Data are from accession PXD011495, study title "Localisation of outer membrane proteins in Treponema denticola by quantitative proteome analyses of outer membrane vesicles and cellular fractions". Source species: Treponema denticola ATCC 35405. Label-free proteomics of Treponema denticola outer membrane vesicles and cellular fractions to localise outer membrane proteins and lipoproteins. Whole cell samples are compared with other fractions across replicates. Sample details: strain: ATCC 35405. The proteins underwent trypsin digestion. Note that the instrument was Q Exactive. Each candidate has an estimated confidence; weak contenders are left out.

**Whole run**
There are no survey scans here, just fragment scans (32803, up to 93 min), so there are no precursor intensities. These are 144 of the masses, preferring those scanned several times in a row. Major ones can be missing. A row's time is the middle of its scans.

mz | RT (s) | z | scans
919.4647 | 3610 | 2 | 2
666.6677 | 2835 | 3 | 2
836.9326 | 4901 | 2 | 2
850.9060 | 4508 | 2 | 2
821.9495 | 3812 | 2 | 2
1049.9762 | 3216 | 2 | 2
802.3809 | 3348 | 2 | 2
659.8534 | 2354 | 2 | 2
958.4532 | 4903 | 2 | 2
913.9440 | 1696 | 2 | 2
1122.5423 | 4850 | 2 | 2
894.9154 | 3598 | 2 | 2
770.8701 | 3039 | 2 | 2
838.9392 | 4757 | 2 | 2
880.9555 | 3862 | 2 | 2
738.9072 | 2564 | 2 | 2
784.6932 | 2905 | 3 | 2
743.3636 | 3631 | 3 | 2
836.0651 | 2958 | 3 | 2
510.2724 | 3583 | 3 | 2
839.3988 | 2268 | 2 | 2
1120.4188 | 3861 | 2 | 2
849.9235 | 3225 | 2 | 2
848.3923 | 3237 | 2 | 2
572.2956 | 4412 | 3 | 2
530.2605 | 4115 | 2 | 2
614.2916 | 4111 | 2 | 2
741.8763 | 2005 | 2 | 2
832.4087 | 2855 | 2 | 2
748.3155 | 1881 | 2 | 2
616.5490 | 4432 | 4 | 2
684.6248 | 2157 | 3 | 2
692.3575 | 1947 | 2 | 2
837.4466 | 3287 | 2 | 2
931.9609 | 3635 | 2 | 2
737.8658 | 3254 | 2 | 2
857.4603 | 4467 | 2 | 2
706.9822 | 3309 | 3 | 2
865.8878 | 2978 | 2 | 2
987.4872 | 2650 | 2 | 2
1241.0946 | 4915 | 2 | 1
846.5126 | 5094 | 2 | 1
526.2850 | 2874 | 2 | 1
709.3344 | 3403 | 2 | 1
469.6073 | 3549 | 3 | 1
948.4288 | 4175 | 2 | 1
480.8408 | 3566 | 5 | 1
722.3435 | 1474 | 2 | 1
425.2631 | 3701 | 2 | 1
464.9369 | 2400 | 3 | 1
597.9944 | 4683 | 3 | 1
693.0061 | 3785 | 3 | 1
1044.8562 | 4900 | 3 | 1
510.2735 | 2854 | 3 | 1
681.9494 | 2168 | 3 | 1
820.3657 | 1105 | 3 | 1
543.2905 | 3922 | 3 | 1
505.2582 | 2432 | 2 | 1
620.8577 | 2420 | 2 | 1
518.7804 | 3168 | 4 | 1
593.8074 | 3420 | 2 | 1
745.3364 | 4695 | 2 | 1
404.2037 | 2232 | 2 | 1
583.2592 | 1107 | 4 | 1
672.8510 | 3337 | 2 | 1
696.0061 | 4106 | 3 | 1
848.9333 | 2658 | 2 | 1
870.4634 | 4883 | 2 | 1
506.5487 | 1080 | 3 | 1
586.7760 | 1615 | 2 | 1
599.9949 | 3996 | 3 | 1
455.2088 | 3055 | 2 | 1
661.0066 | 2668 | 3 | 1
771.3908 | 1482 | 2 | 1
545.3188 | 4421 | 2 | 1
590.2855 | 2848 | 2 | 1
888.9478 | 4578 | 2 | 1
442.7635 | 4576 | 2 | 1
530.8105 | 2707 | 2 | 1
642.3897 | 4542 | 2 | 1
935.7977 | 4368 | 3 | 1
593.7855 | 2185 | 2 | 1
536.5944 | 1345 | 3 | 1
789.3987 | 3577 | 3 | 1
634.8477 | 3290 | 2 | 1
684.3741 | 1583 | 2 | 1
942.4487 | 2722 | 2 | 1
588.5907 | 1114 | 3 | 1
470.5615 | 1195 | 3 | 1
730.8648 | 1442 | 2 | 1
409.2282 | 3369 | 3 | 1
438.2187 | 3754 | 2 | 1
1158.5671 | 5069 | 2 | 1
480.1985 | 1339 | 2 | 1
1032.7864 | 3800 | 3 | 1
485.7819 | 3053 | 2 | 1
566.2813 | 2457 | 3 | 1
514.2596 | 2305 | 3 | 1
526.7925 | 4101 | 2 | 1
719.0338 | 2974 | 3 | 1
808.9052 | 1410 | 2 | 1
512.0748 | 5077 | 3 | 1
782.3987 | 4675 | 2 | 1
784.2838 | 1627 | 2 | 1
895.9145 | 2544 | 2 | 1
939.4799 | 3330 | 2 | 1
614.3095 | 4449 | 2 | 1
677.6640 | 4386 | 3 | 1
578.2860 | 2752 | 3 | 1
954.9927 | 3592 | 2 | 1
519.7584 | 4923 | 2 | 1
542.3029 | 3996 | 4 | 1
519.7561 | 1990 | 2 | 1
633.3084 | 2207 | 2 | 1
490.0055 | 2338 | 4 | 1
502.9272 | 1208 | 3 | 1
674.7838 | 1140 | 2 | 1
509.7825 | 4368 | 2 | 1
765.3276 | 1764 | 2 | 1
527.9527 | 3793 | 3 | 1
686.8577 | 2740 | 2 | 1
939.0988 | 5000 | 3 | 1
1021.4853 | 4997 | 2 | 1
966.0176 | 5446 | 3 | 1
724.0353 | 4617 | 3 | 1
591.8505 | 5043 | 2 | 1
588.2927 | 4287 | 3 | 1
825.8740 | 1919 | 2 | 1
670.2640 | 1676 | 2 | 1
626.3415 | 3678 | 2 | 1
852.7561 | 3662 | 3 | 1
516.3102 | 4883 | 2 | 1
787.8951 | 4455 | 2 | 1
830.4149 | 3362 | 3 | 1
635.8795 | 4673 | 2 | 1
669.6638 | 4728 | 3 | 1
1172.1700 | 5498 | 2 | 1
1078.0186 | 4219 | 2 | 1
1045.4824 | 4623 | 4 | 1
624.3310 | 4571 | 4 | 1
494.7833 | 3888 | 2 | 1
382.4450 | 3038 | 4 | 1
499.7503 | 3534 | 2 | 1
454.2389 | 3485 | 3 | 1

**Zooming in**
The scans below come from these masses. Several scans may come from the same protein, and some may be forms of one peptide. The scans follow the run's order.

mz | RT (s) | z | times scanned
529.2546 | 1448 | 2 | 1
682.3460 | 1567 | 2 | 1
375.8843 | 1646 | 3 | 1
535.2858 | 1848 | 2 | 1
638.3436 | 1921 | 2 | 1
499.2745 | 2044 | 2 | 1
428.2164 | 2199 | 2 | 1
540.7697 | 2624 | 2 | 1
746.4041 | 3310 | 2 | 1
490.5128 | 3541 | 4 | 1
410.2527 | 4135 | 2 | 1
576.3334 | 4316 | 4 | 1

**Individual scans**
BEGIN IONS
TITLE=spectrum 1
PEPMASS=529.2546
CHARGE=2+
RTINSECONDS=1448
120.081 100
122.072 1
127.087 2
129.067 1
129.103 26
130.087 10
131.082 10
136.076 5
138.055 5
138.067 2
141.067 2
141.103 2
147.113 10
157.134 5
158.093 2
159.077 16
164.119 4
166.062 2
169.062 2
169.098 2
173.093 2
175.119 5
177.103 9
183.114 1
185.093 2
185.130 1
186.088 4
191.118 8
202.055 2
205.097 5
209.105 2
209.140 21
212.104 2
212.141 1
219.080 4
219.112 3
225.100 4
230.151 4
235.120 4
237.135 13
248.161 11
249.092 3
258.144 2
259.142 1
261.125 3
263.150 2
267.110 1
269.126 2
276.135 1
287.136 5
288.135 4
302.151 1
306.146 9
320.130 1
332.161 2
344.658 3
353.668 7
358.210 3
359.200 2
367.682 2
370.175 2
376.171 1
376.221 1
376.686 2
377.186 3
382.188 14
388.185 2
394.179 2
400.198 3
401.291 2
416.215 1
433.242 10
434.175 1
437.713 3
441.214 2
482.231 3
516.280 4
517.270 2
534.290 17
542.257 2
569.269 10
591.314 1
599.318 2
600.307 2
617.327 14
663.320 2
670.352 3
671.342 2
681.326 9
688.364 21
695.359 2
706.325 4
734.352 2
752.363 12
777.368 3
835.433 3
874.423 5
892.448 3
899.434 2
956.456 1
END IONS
Peaks accounted for:
147.11 y1 +K
248.16 y2 +T
376.22 y3 +Q
433.24 y4 +G
534.29 y5 +T
681.33 y6 +M[Oxidation]
752.36 y7 +A
376.69 y7^2
899.43 y8 +F
956.46 y9 +G
159.08 b2 +TG
306.15 b3 +F
377.19 b4 +A
129.10 y1-H2O
130.09 y1-NH3
230.15 y2-H2O
358.21 y3-H2O
416.22 y4-NH3
516.28 y5-H2O
617.33 y6-CH4SO
663.32 y6-H2O
332.16 y6-H2O^2
688.36 y7-CH4SO
734.35 y7-H2O
367.68 y7-H2O^2
835.43 y8-CH4SO
441.21 y8-H2O^2
141.07 b2-H2O
288.14 b3-H2O
131.08 a2
158.09 int GQ-CO
177.10 int GF-CO
186.09 int GQ
191.12 int FA-CO
205.10 int GF
219.08 int AM[Oxidation]
219.11 int FA
249.09 int M[Oxidation]T
269.13 int TGQ-H2O
276.14 int GFA
287.14 int TGQ
320.13 int AM[Oxidation]T
388.19 int TGQT
434.18 int M[Oxidation]TGQ
120.08 Imm-F
Potential peptides:
1. TGFAM[Oxidation]TGQTK 99%
Source protein: thymidine phosphorylase (pdp, Q73KM6)

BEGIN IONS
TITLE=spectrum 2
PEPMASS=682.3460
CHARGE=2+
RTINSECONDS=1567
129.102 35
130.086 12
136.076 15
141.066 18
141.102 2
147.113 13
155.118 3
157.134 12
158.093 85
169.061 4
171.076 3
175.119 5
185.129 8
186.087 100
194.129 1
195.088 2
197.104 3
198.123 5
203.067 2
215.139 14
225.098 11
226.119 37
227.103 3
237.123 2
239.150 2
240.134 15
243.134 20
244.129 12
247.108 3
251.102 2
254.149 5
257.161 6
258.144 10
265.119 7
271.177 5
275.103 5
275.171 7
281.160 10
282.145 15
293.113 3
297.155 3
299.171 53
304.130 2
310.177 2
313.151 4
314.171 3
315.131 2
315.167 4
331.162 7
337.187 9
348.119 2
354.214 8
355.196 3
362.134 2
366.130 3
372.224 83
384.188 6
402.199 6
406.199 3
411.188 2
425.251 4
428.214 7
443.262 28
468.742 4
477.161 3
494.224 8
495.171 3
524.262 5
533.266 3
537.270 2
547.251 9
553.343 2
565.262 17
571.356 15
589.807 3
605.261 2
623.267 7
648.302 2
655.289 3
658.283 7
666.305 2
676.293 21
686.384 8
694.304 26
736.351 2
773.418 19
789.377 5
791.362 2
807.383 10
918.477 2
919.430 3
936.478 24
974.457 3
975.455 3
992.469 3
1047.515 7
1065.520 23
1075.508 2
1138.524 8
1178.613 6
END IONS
Peaks accounted for:
147.11 y1 +K
275.17 y2 +Q
372.22 y3 +P
443.26 y4 +A
571.36 y5 +K
686.38 y6 +D
773.42 y7 +S
936.48 y8 +Y
468.74 y8^2
1065.52 y9 +E
533.27 y9^2
1178.61 y10 +I
589.81 y10^2
186.09 b2 +NA
299.17 b3 +I
428.21 b4 +E
992.47 b9
129.10 y1-H2O
130.09 y1-NH3
257.16 y2-H2O
258.14 y2-NH3
354.21 y3-H2O
355.20 y3-NH3
425.25 y4-H2O
1047.52 y9-H2O
524.26 y9-H2O^2
169.06 b2-NH3
281.16 b3-H2O
282.15 b3-NH3
411.19 b4-NH3
974.46 b9-H2O
158.09 a2
271.18 a3
157.13 int AI-CO
185.13 int AI
198.12 int PQ-CO
203.07 int SD
215.14 int IE-CO
226.12 int PQ
243.13 int IE
244.13 int DK
251.10 int YS
265.12 int EY-CO
275.10 int EY-H2O
293.11 int EY
297.16 int APQ
313.15 int SDK-H2O
314.17 int AIE
315.17 int DKA
331.16 int SDK
348.12 int YSD-H2O
366.13 int YSD
402.20 int SDKA
406.20 int IEY
494.22 int YSDK
495.17 int EYSD
136.08 Imm-Y
975.46 b9-H2O+i
Potential peptides:
1. NAIEYSDKAPQK 99%
Source protein: thymidine phosphorylase (pdp, Q73KM6)

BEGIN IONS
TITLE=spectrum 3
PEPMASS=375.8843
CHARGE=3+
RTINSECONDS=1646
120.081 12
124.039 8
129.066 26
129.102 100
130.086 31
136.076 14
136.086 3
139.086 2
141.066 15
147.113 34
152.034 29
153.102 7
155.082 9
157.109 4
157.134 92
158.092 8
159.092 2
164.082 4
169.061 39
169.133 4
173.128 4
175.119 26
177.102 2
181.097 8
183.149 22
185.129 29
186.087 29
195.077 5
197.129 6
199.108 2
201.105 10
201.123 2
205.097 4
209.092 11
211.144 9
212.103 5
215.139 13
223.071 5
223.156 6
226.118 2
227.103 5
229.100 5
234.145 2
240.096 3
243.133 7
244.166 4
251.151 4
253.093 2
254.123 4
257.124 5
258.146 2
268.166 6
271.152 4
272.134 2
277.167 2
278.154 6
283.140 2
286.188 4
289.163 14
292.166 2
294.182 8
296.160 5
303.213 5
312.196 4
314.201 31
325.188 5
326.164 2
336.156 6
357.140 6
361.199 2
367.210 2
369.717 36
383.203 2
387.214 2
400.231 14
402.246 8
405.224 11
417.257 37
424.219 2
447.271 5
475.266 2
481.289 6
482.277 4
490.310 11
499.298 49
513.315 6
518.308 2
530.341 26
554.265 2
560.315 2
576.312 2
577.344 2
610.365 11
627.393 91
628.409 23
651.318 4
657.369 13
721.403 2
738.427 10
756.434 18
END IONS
Peaks accounted for:
147.11 y1 +K
303.21 y2 +R
417.26 y3 +N
530.34 y4 +L
627.39 y5 +P
314.20 y5^2
756.43 y6 +E
186.09 b2 +GQ
257.12 b3 +A
129.10 y1-H2O
130.09 y1-NH3
286.19 y2-NH3
400.23 y3-NH3
513.32 y4-NH3
610.37 y5-NH3
738.43 y6-H2O
369.72 y6-H2O^2
169.06 b2-NH3
240.10 b3-NH3
158.09 a2
325.19 int PLN
481.29 int PLNR
Potential peptides:
1. GQAIEPLNRK 99%
Source protein: thymidine phosphorylase (pdp, Q73KM6)

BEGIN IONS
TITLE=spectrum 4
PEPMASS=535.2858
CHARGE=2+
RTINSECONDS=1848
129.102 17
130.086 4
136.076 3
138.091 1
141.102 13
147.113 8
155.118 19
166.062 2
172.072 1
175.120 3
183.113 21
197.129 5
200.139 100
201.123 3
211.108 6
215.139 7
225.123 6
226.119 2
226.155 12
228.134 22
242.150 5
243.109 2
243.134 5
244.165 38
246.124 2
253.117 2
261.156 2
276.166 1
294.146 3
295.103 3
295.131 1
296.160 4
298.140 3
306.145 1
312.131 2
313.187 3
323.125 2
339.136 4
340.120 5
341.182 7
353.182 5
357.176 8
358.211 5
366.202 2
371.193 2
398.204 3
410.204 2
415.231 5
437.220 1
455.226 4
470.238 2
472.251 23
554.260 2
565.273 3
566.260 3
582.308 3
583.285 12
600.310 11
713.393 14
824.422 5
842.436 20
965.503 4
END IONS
Peaks accounted for:
147.11 y1 +K
244.17 y2 +P
358.21 y3 +N
415.23 y4 +G
472.25 y5 +G
600.31 y6 +Q
713.39 y7 +L
842.44 y8 +E
228.13 b2 +NI
357.18 b3 +E
129.10 y1-H2O
130.09 y1-NH3
226.16 y2-H2O
341.18 y3-NH3
398.20 y4-NH3
455.23 y5-NH3
583.29 y6-NH3
824.42 y8-H2O
211.11 b2-NH3
200.14 a2
172.07 int GN
215.14 int IE-CO
225.12 int IE-H2O
242.15 int LQ
243.11 int QGG
243.13 int IE
353.18 int ELQ-H2O
371.19 int ELQ
Potential peptides:
1. NIELQGGNPK 99%
Source protein: thymidine phosphorylase (pdp, Q73KM6)

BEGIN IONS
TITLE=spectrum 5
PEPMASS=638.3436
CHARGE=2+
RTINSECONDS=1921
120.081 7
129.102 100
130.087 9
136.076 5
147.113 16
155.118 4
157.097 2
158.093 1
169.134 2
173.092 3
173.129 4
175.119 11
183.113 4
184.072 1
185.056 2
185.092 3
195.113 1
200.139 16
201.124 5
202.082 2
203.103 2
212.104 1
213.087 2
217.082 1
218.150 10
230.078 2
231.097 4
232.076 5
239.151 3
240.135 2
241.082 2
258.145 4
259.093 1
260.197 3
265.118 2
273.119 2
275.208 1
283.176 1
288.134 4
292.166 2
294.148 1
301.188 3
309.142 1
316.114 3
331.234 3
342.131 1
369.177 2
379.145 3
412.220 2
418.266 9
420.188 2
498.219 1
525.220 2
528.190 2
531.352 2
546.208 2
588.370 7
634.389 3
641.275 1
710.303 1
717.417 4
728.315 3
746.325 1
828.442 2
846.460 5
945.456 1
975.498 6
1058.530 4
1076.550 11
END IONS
Peaks accounted for:
147.11 y1 +K
218.15 y2 +A
331.23 y3 +L
418.27 y4 +S
531.35 y5 +L
588.37 y6 +G
717.42 y7 +E
846.46 y8 +E
975.50 y9 +E
1076.55 y10 +T
200.14 b2 +AK
301.19 b3 +T
945.46 b9
1058.53 b10 +L
129.10 y1-H2O
130.09 y1-NH3
201.12 y2-NH3
828.44 y8-H2O
183.11 b2-NH3
283.18 b3-H2O
412.22 b4-H2O
728.32 b7-NH3
240.14 int GLS-H2O
258.15 int GLS
316.11 int EEG
Potential peptides:
1. AKTEEEGLSLAK 99%
Source protein: thymidine phosphorylase (pdp, Q73KM6)

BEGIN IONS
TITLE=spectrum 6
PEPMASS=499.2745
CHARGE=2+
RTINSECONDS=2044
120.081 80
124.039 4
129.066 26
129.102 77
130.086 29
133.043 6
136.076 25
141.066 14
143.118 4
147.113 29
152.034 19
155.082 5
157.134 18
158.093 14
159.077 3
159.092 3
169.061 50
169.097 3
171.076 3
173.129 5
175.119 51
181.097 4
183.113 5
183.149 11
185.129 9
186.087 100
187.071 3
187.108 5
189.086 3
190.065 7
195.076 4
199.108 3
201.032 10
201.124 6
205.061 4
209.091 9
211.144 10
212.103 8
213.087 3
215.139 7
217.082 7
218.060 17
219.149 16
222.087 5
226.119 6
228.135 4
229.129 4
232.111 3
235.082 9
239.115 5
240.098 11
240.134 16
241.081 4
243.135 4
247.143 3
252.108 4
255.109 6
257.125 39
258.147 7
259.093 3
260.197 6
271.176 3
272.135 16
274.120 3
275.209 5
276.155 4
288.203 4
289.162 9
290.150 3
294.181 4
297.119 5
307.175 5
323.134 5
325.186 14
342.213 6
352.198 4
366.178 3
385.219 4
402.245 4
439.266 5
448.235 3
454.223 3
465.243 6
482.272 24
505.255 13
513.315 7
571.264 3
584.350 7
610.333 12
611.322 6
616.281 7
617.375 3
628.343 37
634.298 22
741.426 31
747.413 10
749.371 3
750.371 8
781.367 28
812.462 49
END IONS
Relative to scan 3, this peptide measures about 128.10 Da lighter. The peaks in common include scan 3's b2 and b3. Shifted by that mass: that scan's y2 to 175.12 (y1 here), y3 to 289.16 (y2 here), y4 to 402.25 (y3 here), y6 to 628.34 (y5 here).
Peaks accounted for:
175.12 y1 +R
289.16 y2 +N
402.25 y3 +L
628.34 y5 +EP
741.43 y6 +I
812.46 y7 +A
186.09 b2 +GQ
257.13 b3 +A
272.14 y2-NH3
385.22 y3-NH3
482.27 y4-NH3
610.33 y5-H2O
169.06 b2-NH3
239.12 b3-H2O
240.10 b3-NH3
352.20 b4-H2O
158.09 a2
229.13 a3
325.19 int PLN
Potential peptides:
1. GQAIEPLNR 99%
Source protein: thymidine phosphorylase (pdp, Q73KM6)

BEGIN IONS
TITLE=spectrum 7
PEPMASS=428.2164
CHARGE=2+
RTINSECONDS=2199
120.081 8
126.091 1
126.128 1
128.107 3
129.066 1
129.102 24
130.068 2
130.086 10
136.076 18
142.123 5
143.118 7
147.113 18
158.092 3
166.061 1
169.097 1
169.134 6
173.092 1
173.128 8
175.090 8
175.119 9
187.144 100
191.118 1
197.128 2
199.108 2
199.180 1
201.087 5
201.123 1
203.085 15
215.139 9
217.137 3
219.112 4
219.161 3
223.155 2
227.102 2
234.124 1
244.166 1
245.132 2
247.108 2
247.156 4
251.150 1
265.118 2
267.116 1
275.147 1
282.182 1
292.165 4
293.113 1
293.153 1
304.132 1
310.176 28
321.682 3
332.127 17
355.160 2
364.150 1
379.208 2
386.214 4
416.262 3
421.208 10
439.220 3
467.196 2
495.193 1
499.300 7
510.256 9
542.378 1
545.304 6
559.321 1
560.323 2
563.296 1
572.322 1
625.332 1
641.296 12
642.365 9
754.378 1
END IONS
Peaks accounted for:
147.11 y1 +K
310.18 y2 +Y
439.22 y3 +E
510.26 y4 +A
641.30 y5 +M
754.38 y6 +L
215.14 b2 +TL
129.10 y1-H2O
130.09 y1-NH3
292.17 y2-H2O
293.15 y2-NH3
421.21 y3-H2O
197.13 b2-H2O
187.14 a2
173.09 int AE-CO
175.09 int MA-CO
201.09 int AE
203.09 int MA
217.14 int LM-CO
245.13 int LM
265.12 int EY-CO
293.11 int EY
332.13 int MAE
364.15 int AEY
495.19 int MAEY
136.08 Imm-Y
Potential peptides:
1. TLMAEYK 99%
Source protein: thymidine phosphorylase (pdp, Q73KM6)

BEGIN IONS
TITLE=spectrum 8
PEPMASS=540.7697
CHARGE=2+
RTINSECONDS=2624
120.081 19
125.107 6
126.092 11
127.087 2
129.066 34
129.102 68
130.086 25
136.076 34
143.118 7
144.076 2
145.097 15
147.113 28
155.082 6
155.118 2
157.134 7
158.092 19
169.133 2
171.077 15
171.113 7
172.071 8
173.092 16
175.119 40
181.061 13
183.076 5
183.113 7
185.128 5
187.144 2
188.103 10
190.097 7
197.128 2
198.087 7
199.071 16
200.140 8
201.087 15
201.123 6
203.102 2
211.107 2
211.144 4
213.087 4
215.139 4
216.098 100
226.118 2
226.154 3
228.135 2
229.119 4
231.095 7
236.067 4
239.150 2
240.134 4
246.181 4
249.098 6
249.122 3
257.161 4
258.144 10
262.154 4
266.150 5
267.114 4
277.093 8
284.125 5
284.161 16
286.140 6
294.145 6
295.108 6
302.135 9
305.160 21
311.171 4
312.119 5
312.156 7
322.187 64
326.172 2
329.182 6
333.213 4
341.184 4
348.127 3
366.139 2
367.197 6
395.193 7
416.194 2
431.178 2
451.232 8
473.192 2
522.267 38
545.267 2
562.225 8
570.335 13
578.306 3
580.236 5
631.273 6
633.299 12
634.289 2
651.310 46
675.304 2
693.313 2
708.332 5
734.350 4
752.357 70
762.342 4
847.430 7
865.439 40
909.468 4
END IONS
Peaks accounted for:
175.12 y1 +R
322.19 y2 +F
451.23 y3 +E
522.27 y4 +A
651.31 y5 +E
752.36 y6 +T
865.44 y7 +L
216.10 b2 +TN
329.18 b3 +L
158.09 y1-NH3
305.16 y2-NH3
633.30 y5-H2O
634.29 y5-NH3
734.35 y6-H2O
847.43 y7-H2O
198.09 b2-H2O
199.07 b2-NH3
311.17 b3-H2O
312.16 b3-NH3
188.10 a2
173.09 int EA-CO
183.08 int EA-H2O
187.14 int LT-CO
197.13 int LT-H2O
200.14 int NL-CO
201.09 int EA
215.14 int LT
228.14 int NL
284.13 int TEA-H2O
302.14 int TEA
431.18 int TEAE
120.08 Imm-F
Potential peptides:
1. TNLTEAEFR 99%
Source protein: thymidine phosphorylase (pdp, Q73KM6)

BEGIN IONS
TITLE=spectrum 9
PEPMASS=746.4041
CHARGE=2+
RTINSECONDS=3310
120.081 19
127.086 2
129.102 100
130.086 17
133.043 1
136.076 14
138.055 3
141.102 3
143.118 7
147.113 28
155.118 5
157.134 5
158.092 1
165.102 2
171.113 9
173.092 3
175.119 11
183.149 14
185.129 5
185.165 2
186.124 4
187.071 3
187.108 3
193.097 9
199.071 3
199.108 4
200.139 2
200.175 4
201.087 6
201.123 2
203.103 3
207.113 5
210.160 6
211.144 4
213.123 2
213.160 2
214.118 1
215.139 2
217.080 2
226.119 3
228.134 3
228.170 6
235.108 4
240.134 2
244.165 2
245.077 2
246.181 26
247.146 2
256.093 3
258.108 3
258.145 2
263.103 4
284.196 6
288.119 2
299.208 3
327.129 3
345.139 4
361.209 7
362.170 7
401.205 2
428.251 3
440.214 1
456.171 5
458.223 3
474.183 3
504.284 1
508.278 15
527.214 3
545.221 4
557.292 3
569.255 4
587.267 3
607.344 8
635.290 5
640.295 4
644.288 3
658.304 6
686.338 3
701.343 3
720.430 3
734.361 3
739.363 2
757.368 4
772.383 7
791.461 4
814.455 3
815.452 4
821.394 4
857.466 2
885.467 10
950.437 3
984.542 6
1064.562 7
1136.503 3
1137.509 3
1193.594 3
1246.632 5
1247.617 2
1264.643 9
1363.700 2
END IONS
Peaks accounted for:
147.11 y1 +K
246.18 y2 +V
361.21 y3 +D
508.28 y4 +F
607.34 y5 +V
720.43 y6 +L
791.46 y7 +A
1064.56 y10 +GSE
1193.59 y11 +E
1264.64 y12 +A
1363.70 y13 +V
228.17 b2 +KV
299.21 b3 +A
428.25 b4 +E
701.34 b7 +GSE
772.38 b8 +A
885.47 b9 +L
984.54 b10 +V
1246.63 b12 +FD
129.10 y1-H2O
130.09 y1-NH3
1247.62 y12-NH3
210.16 b2-H2O
211.14 b2-NH3
200.18 a2
258.11 int AEG
284.20 int ALV
288.12 int SEA
345.14 int AEGS
362.17 int VFD
401.21 int SEAL
120.08 Imm-F
Potential peptides:
1. KVAEGSEALVFDVK 99%
Source protein: thymidine phosphorylase (pdp, Q73KM6)

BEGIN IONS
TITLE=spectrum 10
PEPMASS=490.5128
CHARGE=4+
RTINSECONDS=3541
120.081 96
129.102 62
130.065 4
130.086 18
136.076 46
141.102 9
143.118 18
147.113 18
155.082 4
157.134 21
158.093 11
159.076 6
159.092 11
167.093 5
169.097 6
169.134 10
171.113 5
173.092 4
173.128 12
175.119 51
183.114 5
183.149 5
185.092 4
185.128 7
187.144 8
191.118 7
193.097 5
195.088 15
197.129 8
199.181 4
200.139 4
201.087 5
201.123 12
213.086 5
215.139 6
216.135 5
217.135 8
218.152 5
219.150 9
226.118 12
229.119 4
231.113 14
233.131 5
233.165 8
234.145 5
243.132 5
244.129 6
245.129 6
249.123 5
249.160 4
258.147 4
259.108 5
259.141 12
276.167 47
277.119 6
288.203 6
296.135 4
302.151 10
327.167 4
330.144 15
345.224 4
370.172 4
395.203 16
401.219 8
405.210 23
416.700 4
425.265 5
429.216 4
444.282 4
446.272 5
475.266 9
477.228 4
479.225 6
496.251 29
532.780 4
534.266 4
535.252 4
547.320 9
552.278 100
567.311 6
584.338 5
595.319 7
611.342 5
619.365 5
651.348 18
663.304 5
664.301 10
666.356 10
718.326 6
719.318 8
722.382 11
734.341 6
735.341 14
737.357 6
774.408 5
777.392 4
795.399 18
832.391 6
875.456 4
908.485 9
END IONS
Peaks accounted for:
175.12 y1 +R
395.20 y3 +GY
496.25 y4 +T
595.32 y5 +V
666.36 y6 +A
795.40 y7 +E
908.49 y8 +L
185.13 b2 +AL
158.09 y1-NH3
479.23 y4-NH3
777.39 y7-H2O
774.41 b16-NH3^2
157.13 a2
258.15 int VTG
296.14 int GHT
136.08 Imm-Y
Potential peptides:
1. ALGHTGGTLDKLEAVTGYR 90%
Source protein: thymidine phosphorylase (pdp, Q73KM6)

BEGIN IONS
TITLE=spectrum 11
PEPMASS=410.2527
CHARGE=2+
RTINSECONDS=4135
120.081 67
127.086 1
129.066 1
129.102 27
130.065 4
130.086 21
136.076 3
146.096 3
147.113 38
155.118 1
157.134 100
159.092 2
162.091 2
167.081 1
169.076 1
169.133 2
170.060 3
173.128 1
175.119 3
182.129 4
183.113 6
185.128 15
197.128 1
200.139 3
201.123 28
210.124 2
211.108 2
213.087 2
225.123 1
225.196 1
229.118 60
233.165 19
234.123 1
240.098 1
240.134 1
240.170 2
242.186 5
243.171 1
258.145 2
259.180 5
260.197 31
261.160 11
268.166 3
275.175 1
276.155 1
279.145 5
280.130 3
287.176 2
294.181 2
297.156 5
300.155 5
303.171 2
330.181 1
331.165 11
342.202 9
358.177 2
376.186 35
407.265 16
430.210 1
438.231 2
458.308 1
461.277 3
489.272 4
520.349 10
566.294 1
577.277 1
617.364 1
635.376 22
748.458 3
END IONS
Peaks accounted for:
147.11 y1 +K
260.20 y2 +I
407.27 y3 +F
520.35 y4 +L
635.38 y5 +D
748.46 y6 +L
185.13 b2 +AL
300.16 b3 +D
129.10 y1-H2O
130.09 y1-NH3
242.19 y2-H2O
243.17 y2-NH3
617.36 y5-H2O
157.13 a2
201.12 int LD-CO
229.12 int LD
233.17 int LF-CO
261.16 int LF
342.20 int LDL
376.19 int DLF
489.27 int LDLF
120.08 Imm-F
Potential peptides:
1. ALDLFIK 99%
Source protein: thymidine phosphorylase (pdp, Q73KM6)

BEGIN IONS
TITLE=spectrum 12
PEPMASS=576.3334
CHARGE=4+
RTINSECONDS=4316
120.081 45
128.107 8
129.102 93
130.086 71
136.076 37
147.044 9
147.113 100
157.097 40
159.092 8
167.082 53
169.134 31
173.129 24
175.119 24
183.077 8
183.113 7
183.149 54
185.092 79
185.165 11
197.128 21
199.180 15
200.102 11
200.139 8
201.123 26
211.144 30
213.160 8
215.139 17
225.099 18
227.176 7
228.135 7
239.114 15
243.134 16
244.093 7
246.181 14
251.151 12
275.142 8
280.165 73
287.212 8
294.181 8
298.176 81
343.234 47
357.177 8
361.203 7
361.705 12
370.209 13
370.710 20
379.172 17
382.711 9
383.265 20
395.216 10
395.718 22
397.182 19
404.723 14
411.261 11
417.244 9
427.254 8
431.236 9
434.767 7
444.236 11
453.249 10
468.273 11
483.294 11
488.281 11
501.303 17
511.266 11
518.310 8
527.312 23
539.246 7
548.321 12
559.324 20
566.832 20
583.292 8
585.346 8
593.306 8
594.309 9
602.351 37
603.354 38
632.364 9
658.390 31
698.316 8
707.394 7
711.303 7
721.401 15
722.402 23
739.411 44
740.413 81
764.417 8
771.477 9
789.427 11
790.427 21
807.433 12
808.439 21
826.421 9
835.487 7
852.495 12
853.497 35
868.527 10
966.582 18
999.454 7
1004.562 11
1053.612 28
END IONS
Peaks accounted for:
147.11 y1 +K
246.18 y2 +V
417.24 y4 +NG
488.28 y5 +A
559.32 y6 +A
280.17 y6^2
658.39 y7 +V
771.48 y8 +I
868.53 y9 +P
434.77 y9^2
853.50 y17^2
225.10 b2 +HS
539.25 b6
711.30 b8 +GD
129.10 y1-H2O
130.09 y1-NH3
518.31 y11-NH3^2
566.83 y12-NH3^2
511.27 b11-H2O^2
298.18 int SLP
411.26 int LSLP
Potential peptides:
1. HSTGGVGDKLSLPLAPIVAANGVK via the M+1 peak 90%
Source protein: thymidine phosphorylase (pdp, Q73KM6)

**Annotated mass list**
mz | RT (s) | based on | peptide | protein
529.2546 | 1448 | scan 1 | TGFAM[Oxidation]TGQTK | pdp
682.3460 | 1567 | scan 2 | NAIEYSDKAPQK | pdp
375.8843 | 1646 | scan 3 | GQAIEPLNRK | pdp
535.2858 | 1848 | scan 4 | NIELQGGNPK | pdp
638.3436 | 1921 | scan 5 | AKTEEEGLSLAK | pdp
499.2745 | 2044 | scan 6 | GQAIEPLNR | pdp
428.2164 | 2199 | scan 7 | TLMAEYK | pdp
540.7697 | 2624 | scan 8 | TNLTEAEFR | pdp
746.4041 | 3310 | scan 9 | KVAEGSEALVFDVK | pdp
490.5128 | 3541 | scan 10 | ALGHTGGTLDKLEAVTGYR | pdp
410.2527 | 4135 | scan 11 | ALDLFIK | pdp
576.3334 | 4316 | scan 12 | HSTGGVGDKLSLPLAPIVAANGVK via the M+1 peak | pdp

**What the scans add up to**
- Scans 1, 2, 3, 4, 5, 6, 7, 8, 9, 10, 11 and 12: 12 peptides of thymidine phosphorylase (pdp, Q73KM6). These scans cover residues 15-24, 87-110, 118-145, 151-160, 193-206, 291-302, 310-333 and 419-430 of its 443 residues.